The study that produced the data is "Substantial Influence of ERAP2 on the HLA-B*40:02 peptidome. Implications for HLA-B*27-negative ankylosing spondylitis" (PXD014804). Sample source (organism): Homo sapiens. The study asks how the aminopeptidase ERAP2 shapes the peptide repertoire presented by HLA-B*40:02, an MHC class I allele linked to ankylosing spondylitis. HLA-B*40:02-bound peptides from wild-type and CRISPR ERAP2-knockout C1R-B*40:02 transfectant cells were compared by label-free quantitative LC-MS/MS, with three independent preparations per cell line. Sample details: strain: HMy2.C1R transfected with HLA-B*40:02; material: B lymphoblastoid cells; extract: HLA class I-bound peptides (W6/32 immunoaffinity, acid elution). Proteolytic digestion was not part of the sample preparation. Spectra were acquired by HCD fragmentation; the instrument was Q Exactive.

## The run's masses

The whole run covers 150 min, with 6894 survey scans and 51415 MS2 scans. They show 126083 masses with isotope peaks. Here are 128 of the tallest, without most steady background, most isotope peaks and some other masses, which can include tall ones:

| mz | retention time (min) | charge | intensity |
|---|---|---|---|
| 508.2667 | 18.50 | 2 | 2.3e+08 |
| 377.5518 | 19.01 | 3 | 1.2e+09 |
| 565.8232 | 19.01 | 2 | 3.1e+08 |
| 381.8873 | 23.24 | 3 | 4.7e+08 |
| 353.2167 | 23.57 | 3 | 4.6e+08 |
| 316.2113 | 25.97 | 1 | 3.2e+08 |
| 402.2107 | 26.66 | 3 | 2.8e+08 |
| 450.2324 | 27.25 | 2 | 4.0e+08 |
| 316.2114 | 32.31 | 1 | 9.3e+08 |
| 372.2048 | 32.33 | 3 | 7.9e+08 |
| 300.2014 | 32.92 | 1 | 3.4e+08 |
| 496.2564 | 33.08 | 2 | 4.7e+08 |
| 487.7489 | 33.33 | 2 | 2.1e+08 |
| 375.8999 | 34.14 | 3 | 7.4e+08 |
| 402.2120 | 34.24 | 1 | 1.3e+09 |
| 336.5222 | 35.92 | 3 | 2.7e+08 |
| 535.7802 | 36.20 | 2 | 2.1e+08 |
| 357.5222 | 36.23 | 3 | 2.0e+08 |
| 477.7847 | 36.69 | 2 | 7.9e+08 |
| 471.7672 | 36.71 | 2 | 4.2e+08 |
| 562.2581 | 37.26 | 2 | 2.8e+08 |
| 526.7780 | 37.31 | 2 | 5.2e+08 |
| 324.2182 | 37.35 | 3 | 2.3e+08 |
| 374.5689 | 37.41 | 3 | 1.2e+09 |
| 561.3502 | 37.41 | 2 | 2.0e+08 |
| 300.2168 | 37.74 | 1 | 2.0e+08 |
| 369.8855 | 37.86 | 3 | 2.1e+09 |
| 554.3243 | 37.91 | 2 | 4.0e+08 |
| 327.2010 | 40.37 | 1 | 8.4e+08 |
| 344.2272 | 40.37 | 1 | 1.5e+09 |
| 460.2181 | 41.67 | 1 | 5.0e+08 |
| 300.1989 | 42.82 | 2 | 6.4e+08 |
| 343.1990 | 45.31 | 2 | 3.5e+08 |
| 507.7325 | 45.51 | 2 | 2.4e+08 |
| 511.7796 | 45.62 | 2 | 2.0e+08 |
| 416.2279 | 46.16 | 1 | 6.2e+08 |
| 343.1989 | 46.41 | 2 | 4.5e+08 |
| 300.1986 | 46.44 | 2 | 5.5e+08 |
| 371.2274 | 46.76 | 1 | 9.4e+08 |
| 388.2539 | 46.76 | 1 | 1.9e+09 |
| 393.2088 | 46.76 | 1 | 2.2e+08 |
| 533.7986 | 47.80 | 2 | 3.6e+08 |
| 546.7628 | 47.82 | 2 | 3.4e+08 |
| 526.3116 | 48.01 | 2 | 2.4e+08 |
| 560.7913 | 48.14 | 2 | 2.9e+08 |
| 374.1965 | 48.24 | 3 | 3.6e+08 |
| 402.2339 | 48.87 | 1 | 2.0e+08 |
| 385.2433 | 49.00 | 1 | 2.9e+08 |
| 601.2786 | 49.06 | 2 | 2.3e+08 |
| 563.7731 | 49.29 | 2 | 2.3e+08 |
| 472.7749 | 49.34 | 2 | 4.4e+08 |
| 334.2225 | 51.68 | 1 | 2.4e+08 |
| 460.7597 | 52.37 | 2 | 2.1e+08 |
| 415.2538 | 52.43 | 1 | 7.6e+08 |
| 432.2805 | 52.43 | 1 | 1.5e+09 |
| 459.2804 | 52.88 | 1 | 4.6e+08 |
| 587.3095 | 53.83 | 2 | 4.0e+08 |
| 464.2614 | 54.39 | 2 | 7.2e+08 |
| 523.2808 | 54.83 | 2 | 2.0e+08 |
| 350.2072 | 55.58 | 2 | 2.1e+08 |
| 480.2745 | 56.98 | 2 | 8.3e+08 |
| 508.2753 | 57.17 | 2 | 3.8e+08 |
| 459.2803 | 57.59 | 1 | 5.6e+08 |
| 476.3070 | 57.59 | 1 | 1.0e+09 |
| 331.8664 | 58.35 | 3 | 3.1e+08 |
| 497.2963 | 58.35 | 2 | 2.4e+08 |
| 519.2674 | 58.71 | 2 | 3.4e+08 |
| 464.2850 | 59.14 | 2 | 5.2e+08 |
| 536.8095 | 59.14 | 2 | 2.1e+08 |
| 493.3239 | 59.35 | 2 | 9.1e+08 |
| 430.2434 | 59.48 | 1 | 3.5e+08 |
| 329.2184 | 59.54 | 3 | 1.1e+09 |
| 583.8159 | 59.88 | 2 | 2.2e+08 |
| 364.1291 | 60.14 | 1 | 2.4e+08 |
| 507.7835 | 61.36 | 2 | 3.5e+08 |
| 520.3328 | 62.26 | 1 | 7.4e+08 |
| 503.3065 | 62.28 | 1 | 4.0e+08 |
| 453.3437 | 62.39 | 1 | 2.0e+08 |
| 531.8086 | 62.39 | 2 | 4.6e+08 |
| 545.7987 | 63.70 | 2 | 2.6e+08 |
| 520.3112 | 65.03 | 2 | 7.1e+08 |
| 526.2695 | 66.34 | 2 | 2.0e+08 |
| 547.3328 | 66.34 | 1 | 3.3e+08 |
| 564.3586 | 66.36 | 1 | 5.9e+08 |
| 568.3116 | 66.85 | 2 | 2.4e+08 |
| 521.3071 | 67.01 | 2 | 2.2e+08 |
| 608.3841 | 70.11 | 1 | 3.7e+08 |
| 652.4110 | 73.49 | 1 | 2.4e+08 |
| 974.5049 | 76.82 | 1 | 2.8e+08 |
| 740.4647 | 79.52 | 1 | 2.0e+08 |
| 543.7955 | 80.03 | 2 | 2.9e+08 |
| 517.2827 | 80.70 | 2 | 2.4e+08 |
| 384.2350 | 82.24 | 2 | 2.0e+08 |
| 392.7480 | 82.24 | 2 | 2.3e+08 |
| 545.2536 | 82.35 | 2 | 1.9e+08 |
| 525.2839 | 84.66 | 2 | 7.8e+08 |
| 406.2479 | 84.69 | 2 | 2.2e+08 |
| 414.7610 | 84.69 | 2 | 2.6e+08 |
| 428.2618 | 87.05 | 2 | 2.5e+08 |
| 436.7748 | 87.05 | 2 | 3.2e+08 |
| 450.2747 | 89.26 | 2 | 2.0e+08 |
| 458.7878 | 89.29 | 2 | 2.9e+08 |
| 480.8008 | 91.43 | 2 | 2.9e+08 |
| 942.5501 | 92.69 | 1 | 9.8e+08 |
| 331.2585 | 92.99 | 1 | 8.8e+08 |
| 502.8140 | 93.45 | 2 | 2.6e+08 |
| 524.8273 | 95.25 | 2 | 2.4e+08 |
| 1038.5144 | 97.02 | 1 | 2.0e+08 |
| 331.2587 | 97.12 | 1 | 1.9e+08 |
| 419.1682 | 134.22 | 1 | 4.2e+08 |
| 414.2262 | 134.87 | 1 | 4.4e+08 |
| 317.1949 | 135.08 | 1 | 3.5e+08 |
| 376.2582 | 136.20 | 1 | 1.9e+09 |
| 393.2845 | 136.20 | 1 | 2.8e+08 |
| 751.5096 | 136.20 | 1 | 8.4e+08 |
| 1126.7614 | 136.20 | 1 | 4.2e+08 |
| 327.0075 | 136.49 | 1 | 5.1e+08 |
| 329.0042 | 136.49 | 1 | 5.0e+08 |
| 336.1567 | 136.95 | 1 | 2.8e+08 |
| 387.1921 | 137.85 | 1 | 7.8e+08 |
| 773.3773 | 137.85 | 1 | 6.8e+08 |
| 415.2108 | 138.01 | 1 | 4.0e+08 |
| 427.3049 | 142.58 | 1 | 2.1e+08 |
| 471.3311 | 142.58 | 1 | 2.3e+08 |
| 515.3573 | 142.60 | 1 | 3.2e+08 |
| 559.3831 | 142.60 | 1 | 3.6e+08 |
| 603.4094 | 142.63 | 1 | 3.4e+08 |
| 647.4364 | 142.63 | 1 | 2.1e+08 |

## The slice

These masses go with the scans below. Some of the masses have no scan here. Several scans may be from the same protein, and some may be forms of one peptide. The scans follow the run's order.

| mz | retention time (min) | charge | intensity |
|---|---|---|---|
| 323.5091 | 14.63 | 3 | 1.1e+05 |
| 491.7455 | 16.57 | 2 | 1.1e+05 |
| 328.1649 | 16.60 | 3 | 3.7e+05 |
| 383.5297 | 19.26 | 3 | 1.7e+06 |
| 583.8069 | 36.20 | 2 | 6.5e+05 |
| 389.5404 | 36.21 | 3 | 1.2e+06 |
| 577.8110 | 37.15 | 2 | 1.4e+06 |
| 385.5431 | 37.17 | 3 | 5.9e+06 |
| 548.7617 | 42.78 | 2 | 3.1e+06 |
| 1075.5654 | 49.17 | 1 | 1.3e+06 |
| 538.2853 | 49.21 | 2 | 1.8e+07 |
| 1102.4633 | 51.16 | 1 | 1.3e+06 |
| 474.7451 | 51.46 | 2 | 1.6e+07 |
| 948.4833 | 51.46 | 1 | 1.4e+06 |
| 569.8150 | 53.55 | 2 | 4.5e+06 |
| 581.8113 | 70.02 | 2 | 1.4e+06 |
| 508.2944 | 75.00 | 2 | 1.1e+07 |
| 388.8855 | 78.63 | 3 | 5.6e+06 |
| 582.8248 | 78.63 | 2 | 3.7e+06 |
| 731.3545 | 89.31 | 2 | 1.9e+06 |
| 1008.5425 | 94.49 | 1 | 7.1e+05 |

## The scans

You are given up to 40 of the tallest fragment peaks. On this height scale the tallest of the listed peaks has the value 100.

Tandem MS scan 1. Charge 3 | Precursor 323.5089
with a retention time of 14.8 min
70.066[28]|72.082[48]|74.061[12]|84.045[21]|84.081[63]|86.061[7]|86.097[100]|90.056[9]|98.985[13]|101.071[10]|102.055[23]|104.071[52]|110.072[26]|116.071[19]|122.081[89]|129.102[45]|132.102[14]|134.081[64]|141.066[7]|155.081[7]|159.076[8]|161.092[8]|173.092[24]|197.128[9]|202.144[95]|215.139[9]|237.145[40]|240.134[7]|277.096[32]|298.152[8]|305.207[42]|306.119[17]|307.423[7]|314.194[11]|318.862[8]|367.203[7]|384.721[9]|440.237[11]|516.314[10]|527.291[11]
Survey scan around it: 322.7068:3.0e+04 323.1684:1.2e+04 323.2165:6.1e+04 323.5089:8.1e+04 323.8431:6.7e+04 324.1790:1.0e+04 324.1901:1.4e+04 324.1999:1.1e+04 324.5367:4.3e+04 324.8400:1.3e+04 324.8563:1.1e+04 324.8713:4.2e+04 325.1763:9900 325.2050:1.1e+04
Fragment ions:
mz,ion
90.056,y1
161.092,y2
298.152,y3
527.291,y5
384.721,y7 2+
440.237,b8 2+
173.092,a2
74.061,immonium T
84.045,immonium E-H2O
84.081,immonium K-NH3
86.097,immonium L/I
101.071,immonium Q
102.055,immonium E
110.072,immonium H
Assignment: AELQTKHAA
Match confidence: 0.75
Protein: Pericentrin (PCNT, O95613), if the peptide is right

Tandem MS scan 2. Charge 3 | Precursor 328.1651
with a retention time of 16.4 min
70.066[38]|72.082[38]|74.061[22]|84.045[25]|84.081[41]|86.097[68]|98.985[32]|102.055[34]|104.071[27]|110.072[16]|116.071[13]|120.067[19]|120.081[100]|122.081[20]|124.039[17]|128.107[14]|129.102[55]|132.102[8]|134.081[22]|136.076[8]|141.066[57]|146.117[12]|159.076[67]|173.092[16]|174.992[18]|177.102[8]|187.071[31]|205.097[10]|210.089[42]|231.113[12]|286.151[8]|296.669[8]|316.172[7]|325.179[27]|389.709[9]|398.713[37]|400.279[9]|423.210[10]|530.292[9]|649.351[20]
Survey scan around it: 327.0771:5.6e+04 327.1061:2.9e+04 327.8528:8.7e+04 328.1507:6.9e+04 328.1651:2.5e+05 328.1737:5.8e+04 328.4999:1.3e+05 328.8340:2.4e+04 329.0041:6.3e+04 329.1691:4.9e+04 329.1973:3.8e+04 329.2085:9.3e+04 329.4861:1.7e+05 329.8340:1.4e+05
Fragment ions:
mz,ion
120.067,y1
296.669,y5 2+
649.351,y6
325.179,y6 2+
398.713,y7 2+
187.071,b2
102.055,y1-H2O
116.071,y2-NH3 2+
316.172,y6-H2O 2+
389.709,y7-H2O 2+
423.210,b8-H2O 2+
159.076,a2
74.061,immonium T
84.045,immonium E-H2O
84.081,immonium K-NH3
120.081,immonium F
Assignment: GEFGSEKKT
Match confidence: 0.98
Protein: Pericentrin (PCNT, O95613)

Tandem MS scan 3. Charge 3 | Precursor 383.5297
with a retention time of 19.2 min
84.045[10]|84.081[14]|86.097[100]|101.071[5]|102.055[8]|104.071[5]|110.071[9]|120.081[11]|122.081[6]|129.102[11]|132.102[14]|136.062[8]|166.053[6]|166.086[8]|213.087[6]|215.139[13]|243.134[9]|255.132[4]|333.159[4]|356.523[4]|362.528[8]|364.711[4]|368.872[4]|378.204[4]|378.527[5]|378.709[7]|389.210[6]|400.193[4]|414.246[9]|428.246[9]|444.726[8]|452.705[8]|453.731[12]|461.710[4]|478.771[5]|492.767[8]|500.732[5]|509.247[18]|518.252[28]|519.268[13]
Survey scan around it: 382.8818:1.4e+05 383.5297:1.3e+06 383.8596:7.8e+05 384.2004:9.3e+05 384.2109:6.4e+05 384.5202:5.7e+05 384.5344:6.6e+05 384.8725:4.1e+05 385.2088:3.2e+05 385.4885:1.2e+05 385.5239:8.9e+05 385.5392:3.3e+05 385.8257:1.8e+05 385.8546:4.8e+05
Fragment ions:
mz,ion
132.102,y1
389.210,y6 2+
453.731,y7 2+
518.252,y8 2+
243.134,b2
509.247,b8 2+
444.726,y7-H2O 2+
500.732,b8-NH3 2+
215.139,a2
84.045,immonium E-H2O
86.097,immonium L/I
101.071,immonium Q
102.055,immonium E
110.071,immonium H
Assignment: LEESHRHQL
Match confidence: 0.90
Protein: Pericentrin (PCNT, O95613)

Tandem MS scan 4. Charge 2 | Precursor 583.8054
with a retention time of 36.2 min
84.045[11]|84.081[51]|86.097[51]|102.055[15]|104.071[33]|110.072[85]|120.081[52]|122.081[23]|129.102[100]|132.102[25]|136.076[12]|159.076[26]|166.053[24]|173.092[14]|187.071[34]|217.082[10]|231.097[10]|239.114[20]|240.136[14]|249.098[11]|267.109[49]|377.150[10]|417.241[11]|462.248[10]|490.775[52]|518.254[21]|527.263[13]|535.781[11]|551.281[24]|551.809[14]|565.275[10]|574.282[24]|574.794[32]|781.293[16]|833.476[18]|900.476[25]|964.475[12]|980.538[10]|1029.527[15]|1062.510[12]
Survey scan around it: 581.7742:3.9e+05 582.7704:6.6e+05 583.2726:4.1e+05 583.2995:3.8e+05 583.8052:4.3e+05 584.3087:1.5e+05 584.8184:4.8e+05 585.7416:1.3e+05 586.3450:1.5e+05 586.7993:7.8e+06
Compared with scan 2, the neutral mass is about 184.12 Da heavier. Shared peaks include scan 2's b2. Shifted by that mass, divided by the ion's charge: that scan's y6 to 833.476 (y8 here), y6 2+ to 417.241 (y8 2+ here), y7 2+ to 490.775 (y9 2+ here).
Fragment ions:
mz,ion
132.102,y1
833.476,y8
417.241,y8 2+
980.538,y9
490.775,y9 2+
187.071,b2
964.475,b9
518.254,b10 2+
159.076,a2
84.045,immonium E-H2O
84.081,immonium K-NH3
86.097,immonium L/I
102.055,immonium E
120.081,immonium F
Assignment: GEFGSEKKTAL
Match confidence: 0.90
Protein: Pericentrin (PCNT, O95613)

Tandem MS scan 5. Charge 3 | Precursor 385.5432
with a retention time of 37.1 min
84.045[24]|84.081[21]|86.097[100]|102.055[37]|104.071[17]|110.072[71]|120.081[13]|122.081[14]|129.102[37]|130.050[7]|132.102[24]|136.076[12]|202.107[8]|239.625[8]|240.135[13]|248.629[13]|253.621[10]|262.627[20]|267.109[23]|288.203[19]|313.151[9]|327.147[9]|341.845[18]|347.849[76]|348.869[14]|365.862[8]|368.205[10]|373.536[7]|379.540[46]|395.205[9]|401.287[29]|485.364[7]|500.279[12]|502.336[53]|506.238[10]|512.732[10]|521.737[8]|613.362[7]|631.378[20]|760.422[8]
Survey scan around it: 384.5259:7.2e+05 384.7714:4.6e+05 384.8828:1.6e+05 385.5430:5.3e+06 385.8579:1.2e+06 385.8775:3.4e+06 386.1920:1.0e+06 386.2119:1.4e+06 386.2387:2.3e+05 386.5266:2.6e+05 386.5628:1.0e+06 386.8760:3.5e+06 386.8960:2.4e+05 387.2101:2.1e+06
Fragment ions:
mz,ion
132.102,y1
288.203,y2
401.287,y3
502.336,y4
631.378,y5
760.422,y6
267.109,b2
395.205,b3
262.627,b4 2+
327.147,b5 2+
613.362,y5-H2O
500.279,y8-H2O 2+
506.238,b4-H2O
253.621,b4-H2O 2+
379.540,precursor-H2O 3+
84.045,immonium E-H2O
84.081,immonium K-NH3
86.097,immonium L/I
102.055,immonium E
110.072,immonium H
Assignment: HEKEETLRL
Match confidence: 0.99
Protein: Pericentrin (PCNT, O95613)

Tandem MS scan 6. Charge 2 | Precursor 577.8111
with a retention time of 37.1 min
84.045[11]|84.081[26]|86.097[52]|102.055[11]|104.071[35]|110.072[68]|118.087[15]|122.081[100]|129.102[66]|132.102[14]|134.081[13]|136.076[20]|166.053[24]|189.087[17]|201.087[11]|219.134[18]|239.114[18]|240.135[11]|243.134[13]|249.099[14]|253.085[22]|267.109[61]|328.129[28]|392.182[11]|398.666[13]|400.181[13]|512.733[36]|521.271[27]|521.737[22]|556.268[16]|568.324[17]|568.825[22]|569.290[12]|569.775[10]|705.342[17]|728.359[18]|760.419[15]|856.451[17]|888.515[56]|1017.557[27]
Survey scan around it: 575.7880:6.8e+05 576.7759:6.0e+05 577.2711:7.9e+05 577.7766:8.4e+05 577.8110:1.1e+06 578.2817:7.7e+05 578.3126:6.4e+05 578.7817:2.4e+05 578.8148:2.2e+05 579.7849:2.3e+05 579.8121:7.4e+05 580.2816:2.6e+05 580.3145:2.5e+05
Same neutral mass as scan 5, at another charge and at about the same time. The peaks in common include scan 5's b2, y1 and y6.
Fragment ions:
mz,ion
132.102,y1
760.419,y6
888.515,y7
1017.557,y8
267.109,b2
249.099,b2-H2O
239.114,a2
84.045,immonium E-H2O
84.081,immonium K-NH3
86.097,immonium L/I
102.055,immonium E
110.072,immonium H
Assignment: HEKEETLRL
Match confidence: 0.99
Protein: Pericentrin (PCNT, O95613)

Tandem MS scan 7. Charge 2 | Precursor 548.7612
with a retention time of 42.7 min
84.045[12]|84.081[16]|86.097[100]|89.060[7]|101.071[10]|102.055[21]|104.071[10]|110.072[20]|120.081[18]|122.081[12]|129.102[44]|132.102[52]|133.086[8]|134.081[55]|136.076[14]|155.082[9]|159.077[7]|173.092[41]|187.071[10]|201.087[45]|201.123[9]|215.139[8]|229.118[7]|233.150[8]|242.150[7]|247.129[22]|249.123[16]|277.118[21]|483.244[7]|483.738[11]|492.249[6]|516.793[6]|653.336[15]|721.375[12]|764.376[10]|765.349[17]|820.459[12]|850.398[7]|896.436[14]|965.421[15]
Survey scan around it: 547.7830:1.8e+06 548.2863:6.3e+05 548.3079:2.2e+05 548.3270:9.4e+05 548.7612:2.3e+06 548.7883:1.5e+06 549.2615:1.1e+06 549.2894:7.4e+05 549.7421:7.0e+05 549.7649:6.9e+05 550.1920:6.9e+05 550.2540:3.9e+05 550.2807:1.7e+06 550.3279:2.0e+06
Fragment ions:
mz,ion
132.102,y1
247.129,y2
896.436,y7
201.087,b2
850.398,b7
965.421,b8
229.118,y2-H2O
173.092,a2
84.045,immonium E-H2O
84.081,immonium K-NH3
86.097,immonium L/I
101.071,immonium Q
102.055,immonium E
136.076,immonium Y
Assignment: AEKTYQEDL
Match confidence: 0.90
Protein: Pericentrin (PCNT, O95613)

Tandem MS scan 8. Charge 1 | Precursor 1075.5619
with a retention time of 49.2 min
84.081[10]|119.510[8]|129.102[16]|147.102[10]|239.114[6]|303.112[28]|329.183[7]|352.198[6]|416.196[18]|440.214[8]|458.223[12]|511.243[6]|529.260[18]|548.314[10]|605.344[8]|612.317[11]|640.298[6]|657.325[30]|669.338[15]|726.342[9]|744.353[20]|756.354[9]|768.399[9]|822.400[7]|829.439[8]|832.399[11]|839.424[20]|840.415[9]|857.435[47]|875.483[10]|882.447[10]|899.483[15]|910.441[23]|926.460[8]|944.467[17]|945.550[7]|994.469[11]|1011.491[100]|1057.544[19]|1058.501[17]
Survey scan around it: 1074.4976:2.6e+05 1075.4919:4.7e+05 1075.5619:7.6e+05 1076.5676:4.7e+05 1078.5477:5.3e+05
Fragment ions:
mz,ion
875.483,y7
744.353,b6
857.435,b7
944.467,b8
726.342,b6-H2O
839.424,b7-H2O
840.415,b7-NH3
926.460,b8-H2O
1057.544,precursor-H2O
Assignment: EARHYSLSL
Match confidence: 0.85

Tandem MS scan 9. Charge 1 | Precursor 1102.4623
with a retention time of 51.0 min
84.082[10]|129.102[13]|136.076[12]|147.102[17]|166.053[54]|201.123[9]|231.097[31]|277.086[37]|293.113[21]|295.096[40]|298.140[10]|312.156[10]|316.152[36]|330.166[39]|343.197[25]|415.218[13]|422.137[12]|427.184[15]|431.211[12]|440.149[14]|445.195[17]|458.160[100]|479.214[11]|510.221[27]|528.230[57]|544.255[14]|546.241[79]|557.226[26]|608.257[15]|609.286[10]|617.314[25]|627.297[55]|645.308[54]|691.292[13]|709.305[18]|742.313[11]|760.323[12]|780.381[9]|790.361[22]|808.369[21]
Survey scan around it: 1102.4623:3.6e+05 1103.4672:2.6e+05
Fragment ions:
mz,ion
166.053,y1
295.096,y2
458.160,y3
557.226,y4
231.097,b2
330.166,b3
431.211,b4
546.241,b5
645.308,b6
808.369,b7
277.086,y2-H2O
440.149,y3-H2O
608.257,y5-CH4SO
709.305,y6-CH4SO
528.230,b5-H2O
627.297,b6-H2O
790.361,b7-H2O
617.314,a6
780.381,a7
201.123,internal VT
293.113,internal YE
298.140,internal VTD-H2O
316.152,internal VTD
415.218,internal VTDV
445.195,internal EVTD
479.214,internal TDVY
136.076,immonium Y
Assignment: TEVTDVYEM(ox)
Match confidence: 0.99
Protein: Coiled-coil domain-containing protein 28B (CCDC28B, Q9BUN5)

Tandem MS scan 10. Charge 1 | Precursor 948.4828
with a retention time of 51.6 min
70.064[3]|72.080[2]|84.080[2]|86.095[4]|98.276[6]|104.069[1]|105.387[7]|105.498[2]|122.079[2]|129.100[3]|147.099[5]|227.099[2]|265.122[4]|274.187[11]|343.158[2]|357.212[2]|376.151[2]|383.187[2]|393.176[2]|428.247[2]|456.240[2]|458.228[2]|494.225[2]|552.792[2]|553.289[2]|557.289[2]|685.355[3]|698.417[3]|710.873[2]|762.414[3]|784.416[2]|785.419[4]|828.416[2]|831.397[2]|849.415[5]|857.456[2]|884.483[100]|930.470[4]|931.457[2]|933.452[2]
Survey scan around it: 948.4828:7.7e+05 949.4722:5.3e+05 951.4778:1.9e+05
Fragment ions:
mz,ion
274.187,y2
762.414,y6
831.397,b7
698.417,y6-CH4SO
884.483,precursor-CH4SO
930.470,precursor-H2O
931.457,precursor-NH3
72.080,immonium V
86.095,immonium L/I
Assignment: GEM(ox)IIDRV
Match confidence: 0.90
Protein: mRNA-capping enzyme (RNGTT, O60942)

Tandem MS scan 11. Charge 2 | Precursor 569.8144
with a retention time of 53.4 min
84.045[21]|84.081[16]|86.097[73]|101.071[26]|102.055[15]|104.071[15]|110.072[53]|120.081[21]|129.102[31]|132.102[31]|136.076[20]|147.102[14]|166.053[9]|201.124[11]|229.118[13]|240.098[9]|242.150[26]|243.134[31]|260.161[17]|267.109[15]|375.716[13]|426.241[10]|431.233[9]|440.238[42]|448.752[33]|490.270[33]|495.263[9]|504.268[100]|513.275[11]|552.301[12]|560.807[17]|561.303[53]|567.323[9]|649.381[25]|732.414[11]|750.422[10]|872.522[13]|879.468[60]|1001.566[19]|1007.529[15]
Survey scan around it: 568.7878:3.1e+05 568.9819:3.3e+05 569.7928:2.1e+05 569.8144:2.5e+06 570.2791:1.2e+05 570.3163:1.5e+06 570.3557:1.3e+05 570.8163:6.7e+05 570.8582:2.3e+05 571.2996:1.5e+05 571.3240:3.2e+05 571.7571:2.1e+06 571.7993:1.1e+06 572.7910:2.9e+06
Fragment ions:
mz,ion
132.102,y1
260.161,y2
872.522,y7
1001.566,y8
267.109,b2
649.381,b5
750.422,b6
375.716,b6 2+
879.468,b7
440.238,b7 2+
1007.529,b8
504.268,b8 2+
242.150,y2-H2O
243.134,y2-NH3
732.414,b6-H2O
431.233,b7-H2O 2+
495.263,b8-H2O 2+
560.807,precursor-H2O 2+
561.303,precursor-NH3 2+
84.045,immonium E-H2O
86.097,immonium L/I
101.071,immonium Q
102.055,immonium E
110.072,immonium H
Assignment: HERLLTEQL
Match confidence: 0.99
Protein: Pericentrin (PCNT, O95613)

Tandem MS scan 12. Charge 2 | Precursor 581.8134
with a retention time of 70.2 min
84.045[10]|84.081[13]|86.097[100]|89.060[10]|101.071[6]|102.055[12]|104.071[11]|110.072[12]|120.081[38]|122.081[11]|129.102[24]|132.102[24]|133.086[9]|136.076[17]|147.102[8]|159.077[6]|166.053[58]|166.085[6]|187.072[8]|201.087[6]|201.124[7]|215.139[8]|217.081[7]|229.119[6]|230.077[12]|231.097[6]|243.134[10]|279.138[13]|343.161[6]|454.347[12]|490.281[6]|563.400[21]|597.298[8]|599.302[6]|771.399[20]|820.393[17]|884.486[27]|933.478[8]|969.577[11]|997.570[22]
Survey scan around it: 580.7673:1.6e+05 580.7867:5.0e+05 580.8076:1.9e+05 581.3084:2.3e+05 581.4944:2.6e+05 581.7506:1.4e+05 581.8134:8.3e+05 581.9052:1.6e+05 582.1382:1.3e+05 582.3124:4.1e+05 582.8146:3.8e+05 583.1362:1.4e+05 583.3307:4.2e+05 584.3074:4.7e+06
Fragment ions:
mz,ion
166.053,y1
279.138,y2
231.097,b2
771.399,b7
884.486,b8
997.570,b9
215.139,y2-CH4SO
490.281,b9-H2O 2+
969.577,a9
201.124,internal DL-CO
229.119,internal DL
84.045,immonium E-H2O
86.097,immonium L/I
102.055,immonium E
Assignment: TERIGVDLIM(ox)
Match confidence: 0.90
Protein: Eukaryotic translation initiation factor 3 subunit F (EIF3F, O00303)

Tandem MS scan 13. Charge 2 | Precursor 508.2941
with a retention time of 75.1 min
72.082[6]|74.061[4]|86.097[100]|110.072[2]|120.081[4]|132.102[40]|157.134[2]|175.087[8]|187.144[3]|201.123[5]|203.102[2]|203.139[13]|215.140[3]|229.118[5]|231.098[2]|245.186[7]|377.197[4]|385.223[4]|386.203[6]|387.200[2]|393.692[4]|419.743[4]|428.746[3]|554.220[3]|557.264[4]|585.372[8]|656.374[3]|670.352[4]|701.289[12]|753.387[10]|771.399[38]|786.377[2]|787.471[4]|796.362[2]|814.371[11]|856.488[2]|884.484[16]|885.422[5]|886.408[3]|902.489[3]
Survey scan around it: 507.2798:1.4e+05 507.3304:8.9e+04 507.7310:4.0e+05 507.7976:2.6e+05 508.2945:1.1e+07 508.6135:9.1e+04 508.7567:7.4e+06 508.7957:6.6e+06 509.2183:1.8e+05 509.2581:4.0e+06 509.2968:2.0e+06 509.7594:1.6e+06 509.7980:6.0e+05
Relative to scan 12, this peptide measures about 147.04 Da lighter. The peaks in common include scan 12's b2, b7 and b8. Moved by the same mass: scan 12's y2 to 132.102 (y1 here).
Fragment ions:
mz,ion
132.102,y1
245.186,y2
231.098,b2
387.200,b3
656.374,b6
771.399,b7
386.203,b7 2+
884.484,b8
753.387,b7-H2O
377.197,b7-H2O 2+
74.061,a1
203.102,a2
856.488,a8
201.123,internal DL-CO
229.118,internal DL
72.082,immonium V
86.097,immonium L/I
Assignment: TERIGVDLI
Match confidence: 0.99
Protein: Eukaryotic translation initiation factor 3 subunit F (EIF3F, O00303)

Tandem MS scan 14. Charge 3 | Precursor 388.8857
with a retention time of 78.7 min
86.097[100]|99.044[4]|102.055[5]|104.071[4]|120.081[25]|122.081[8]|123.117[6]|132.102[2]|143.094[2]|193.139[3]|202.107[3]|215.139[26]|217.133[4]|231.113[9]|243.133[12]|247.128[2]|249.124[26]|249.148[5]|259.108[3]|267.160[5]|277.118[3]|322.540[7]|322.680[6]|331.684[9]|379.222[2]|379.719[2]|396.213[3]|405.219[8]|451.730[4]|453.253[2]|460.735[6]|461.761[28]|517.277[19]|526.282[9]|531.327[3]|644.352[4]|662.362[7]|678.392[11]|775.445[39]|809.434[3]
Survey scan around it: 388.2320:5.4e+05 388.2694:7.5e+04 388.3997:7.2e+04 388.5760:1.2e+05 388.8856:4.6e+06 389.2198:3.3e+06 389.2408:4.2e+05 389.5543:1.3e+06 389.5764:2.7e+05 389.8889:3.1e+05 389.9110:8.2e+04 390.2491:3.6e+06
Fragment ions:
mz,ion
132.102,y1
247.128,y2
531.327,y4
678.392,y5
775.445,y6
461.761,y7 2+
526.282,y8 2+
243.133,b2
517.277,b8 2+
379.222,y6-H2O 2+
215.139,a2
249.124,internal EF-CO
259.108,internal EF-H2O
277.118,internal EF
644.352,internal PFRKD
86.097,immonium L/I
102.055,immonium E
120.081,immonium F
Assignment: LEFPFRKDL
Match confidence: 0.99
Protein: mRNA-capping enzyme (RNGTT, O60942)

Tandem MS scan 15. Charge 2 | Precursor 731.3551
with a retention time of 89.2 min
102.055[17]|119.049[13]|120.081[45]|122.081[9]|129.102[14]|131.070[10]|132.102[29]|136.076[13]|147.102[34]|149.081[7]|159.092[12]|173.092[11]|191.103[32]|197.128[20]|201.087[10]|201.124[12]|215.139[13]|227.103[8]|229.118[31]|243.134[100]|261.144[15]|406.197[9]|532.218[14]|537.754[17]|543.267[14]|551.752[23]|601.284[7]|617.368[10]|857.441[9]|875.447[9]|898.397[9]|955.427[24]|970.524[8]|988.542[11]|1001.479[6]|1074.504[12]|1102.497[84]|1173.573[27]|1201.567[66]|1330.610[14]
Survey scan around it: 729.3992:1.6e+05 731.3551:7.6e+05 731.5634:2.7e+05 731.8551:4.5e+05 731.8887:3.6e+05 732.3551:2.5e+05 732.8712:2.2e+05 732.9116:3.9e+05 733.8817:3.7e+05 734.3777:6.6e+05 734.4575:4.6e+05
Fragment ions:
mz,ion
132.102,y1
261.144,y2
201.087,b2
543.267,b4
955.427,b8
1102.497,b9
551.752,b9 2+
1201.567,b10
601.284,b10 2+
1330.610,b11
243.134,y2-H2O
173.092,a2
1074.504,a9
1173.573,a10
201.124,internal VE-CO
227.103,internal PE
229.118,internal VE
102.055,immonium E
120.081,immonium F
159.092,immonium W
Assignment: AEWRPEEGFVEL
Match confidence: 0.99
Protein: tRNA-splicing endonuclease subunit Sen54 (TSEN54, Q7Z6J9)

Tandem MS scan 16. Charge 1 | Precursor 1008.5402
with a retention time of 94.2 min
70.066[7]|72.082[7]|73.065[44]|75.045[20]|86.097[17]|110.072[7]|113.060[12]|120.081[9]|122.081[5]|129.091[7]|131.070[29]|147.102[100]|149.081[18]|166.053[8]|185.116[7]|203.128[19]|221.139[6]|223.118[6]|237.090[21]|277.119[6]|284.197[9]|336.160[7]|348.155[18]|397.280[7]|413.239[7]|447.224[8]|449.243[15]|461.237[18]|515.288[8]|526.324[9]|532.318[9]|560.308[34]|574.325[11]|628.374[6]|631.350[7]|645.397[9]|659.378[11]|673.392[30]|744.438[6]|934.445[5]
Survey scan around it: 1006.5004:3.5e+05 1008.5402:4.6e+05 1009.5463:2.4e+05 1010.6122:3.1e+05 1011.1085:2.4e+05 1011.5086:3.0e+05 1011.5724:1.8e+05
Fragment ions:
mz,ion
166.053,y1
237.090,y2
336.160,y3
449.243,y4
277.119,b2
348.155,b3
461.237,b4
560.308,b5
673.392,b6
645.397,a6
284.197,internal ALV
397.280,internal ALVL
413.239,internal EALV
72.082,immonium V
86.097,immonium L/I
120.081,immonium F
Assignment: FEALVLVAM(ox)
Match confidence: 0.99
Protein: Transmembrane emp24 domain-containing protein 2 (TMED2, Q15363)

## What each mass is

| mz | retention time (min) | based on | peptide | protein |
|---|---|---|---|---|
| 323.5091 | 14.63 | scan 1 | AELQTKHAA (uncertain) | PCNT, if the peptide is right |
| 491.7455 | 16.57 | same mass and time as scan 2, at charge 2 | GEFGSEKKT | PCNT |
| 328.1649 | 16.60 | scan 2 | GEFGSEKKT | PCNT |
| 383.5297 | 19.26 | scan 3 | LEESHRHQL | PCNT |
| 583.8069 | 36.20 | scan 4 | GEFGSEKKTAL | PCNT |
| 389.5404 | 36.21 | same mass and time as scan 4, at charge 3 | GEFGSEKKTAL | PCNT |
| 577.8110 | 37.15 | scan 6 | HEKEETLRL | PCNT |
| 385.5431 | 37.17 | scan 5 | HEKEETLRL | PCNT |
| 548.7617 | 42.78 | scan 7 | AEKTYQEDL | PCNT |
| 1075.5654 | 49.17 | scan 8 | EARHYSLSL | - |
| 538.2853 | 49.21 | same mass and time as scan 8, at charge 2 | EARHYSLSL | - |
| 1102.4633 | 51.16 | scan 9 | TEVTDVYEM(ox) | CCDC28B |
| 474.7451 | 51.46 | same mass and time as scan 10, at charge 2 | GEM(ox)IIDRV | RNGTT |
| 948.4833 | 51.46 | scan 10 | GEM(ox)IIDRV | RNGTT |
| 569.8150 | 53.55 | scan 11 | HERLLTEQL | PCNT |
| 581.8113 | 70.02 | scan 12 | TERIGVDLIM(ox) | EIF3F |
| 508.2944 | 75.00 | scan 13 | TERIGVDLI | EIF3F |
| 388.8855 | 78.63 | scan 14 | LEFPFRKDL | RNGTT |
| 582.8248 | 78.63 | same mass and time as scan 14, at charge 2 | LEFPFRKDL | RNGTT |
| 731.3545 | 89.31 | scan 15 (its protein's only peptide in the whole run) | AEWRPEEGFVEL | TSEN54 (rests on one peptide) |
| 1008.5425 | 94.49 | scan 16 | FEALVLVAM(ox) | TMED2 |

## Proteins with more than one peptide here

- Scans 2, 3, 4, 5, 6, 7 and 11: 6 peptides of Pericentrin (PCNT, O95613). These scans cover residues 530-538, 597-605, 1056-1075 and 2763-2771 of its 3336 residues. Scan 1 may belong here too.
- Scans 10 and 14: 2 peptides of mRNA-capping enzyme (RNGTT, O60942). These scans cover residues 325-333 and 344-351 of its 597 residues.
- Scans 12 and 13: 2 peptides of Eukaryotic translation initiation factor 3 subunit F (EIF3F, O00303). These scans cover residues 244-253 of its 357 residues.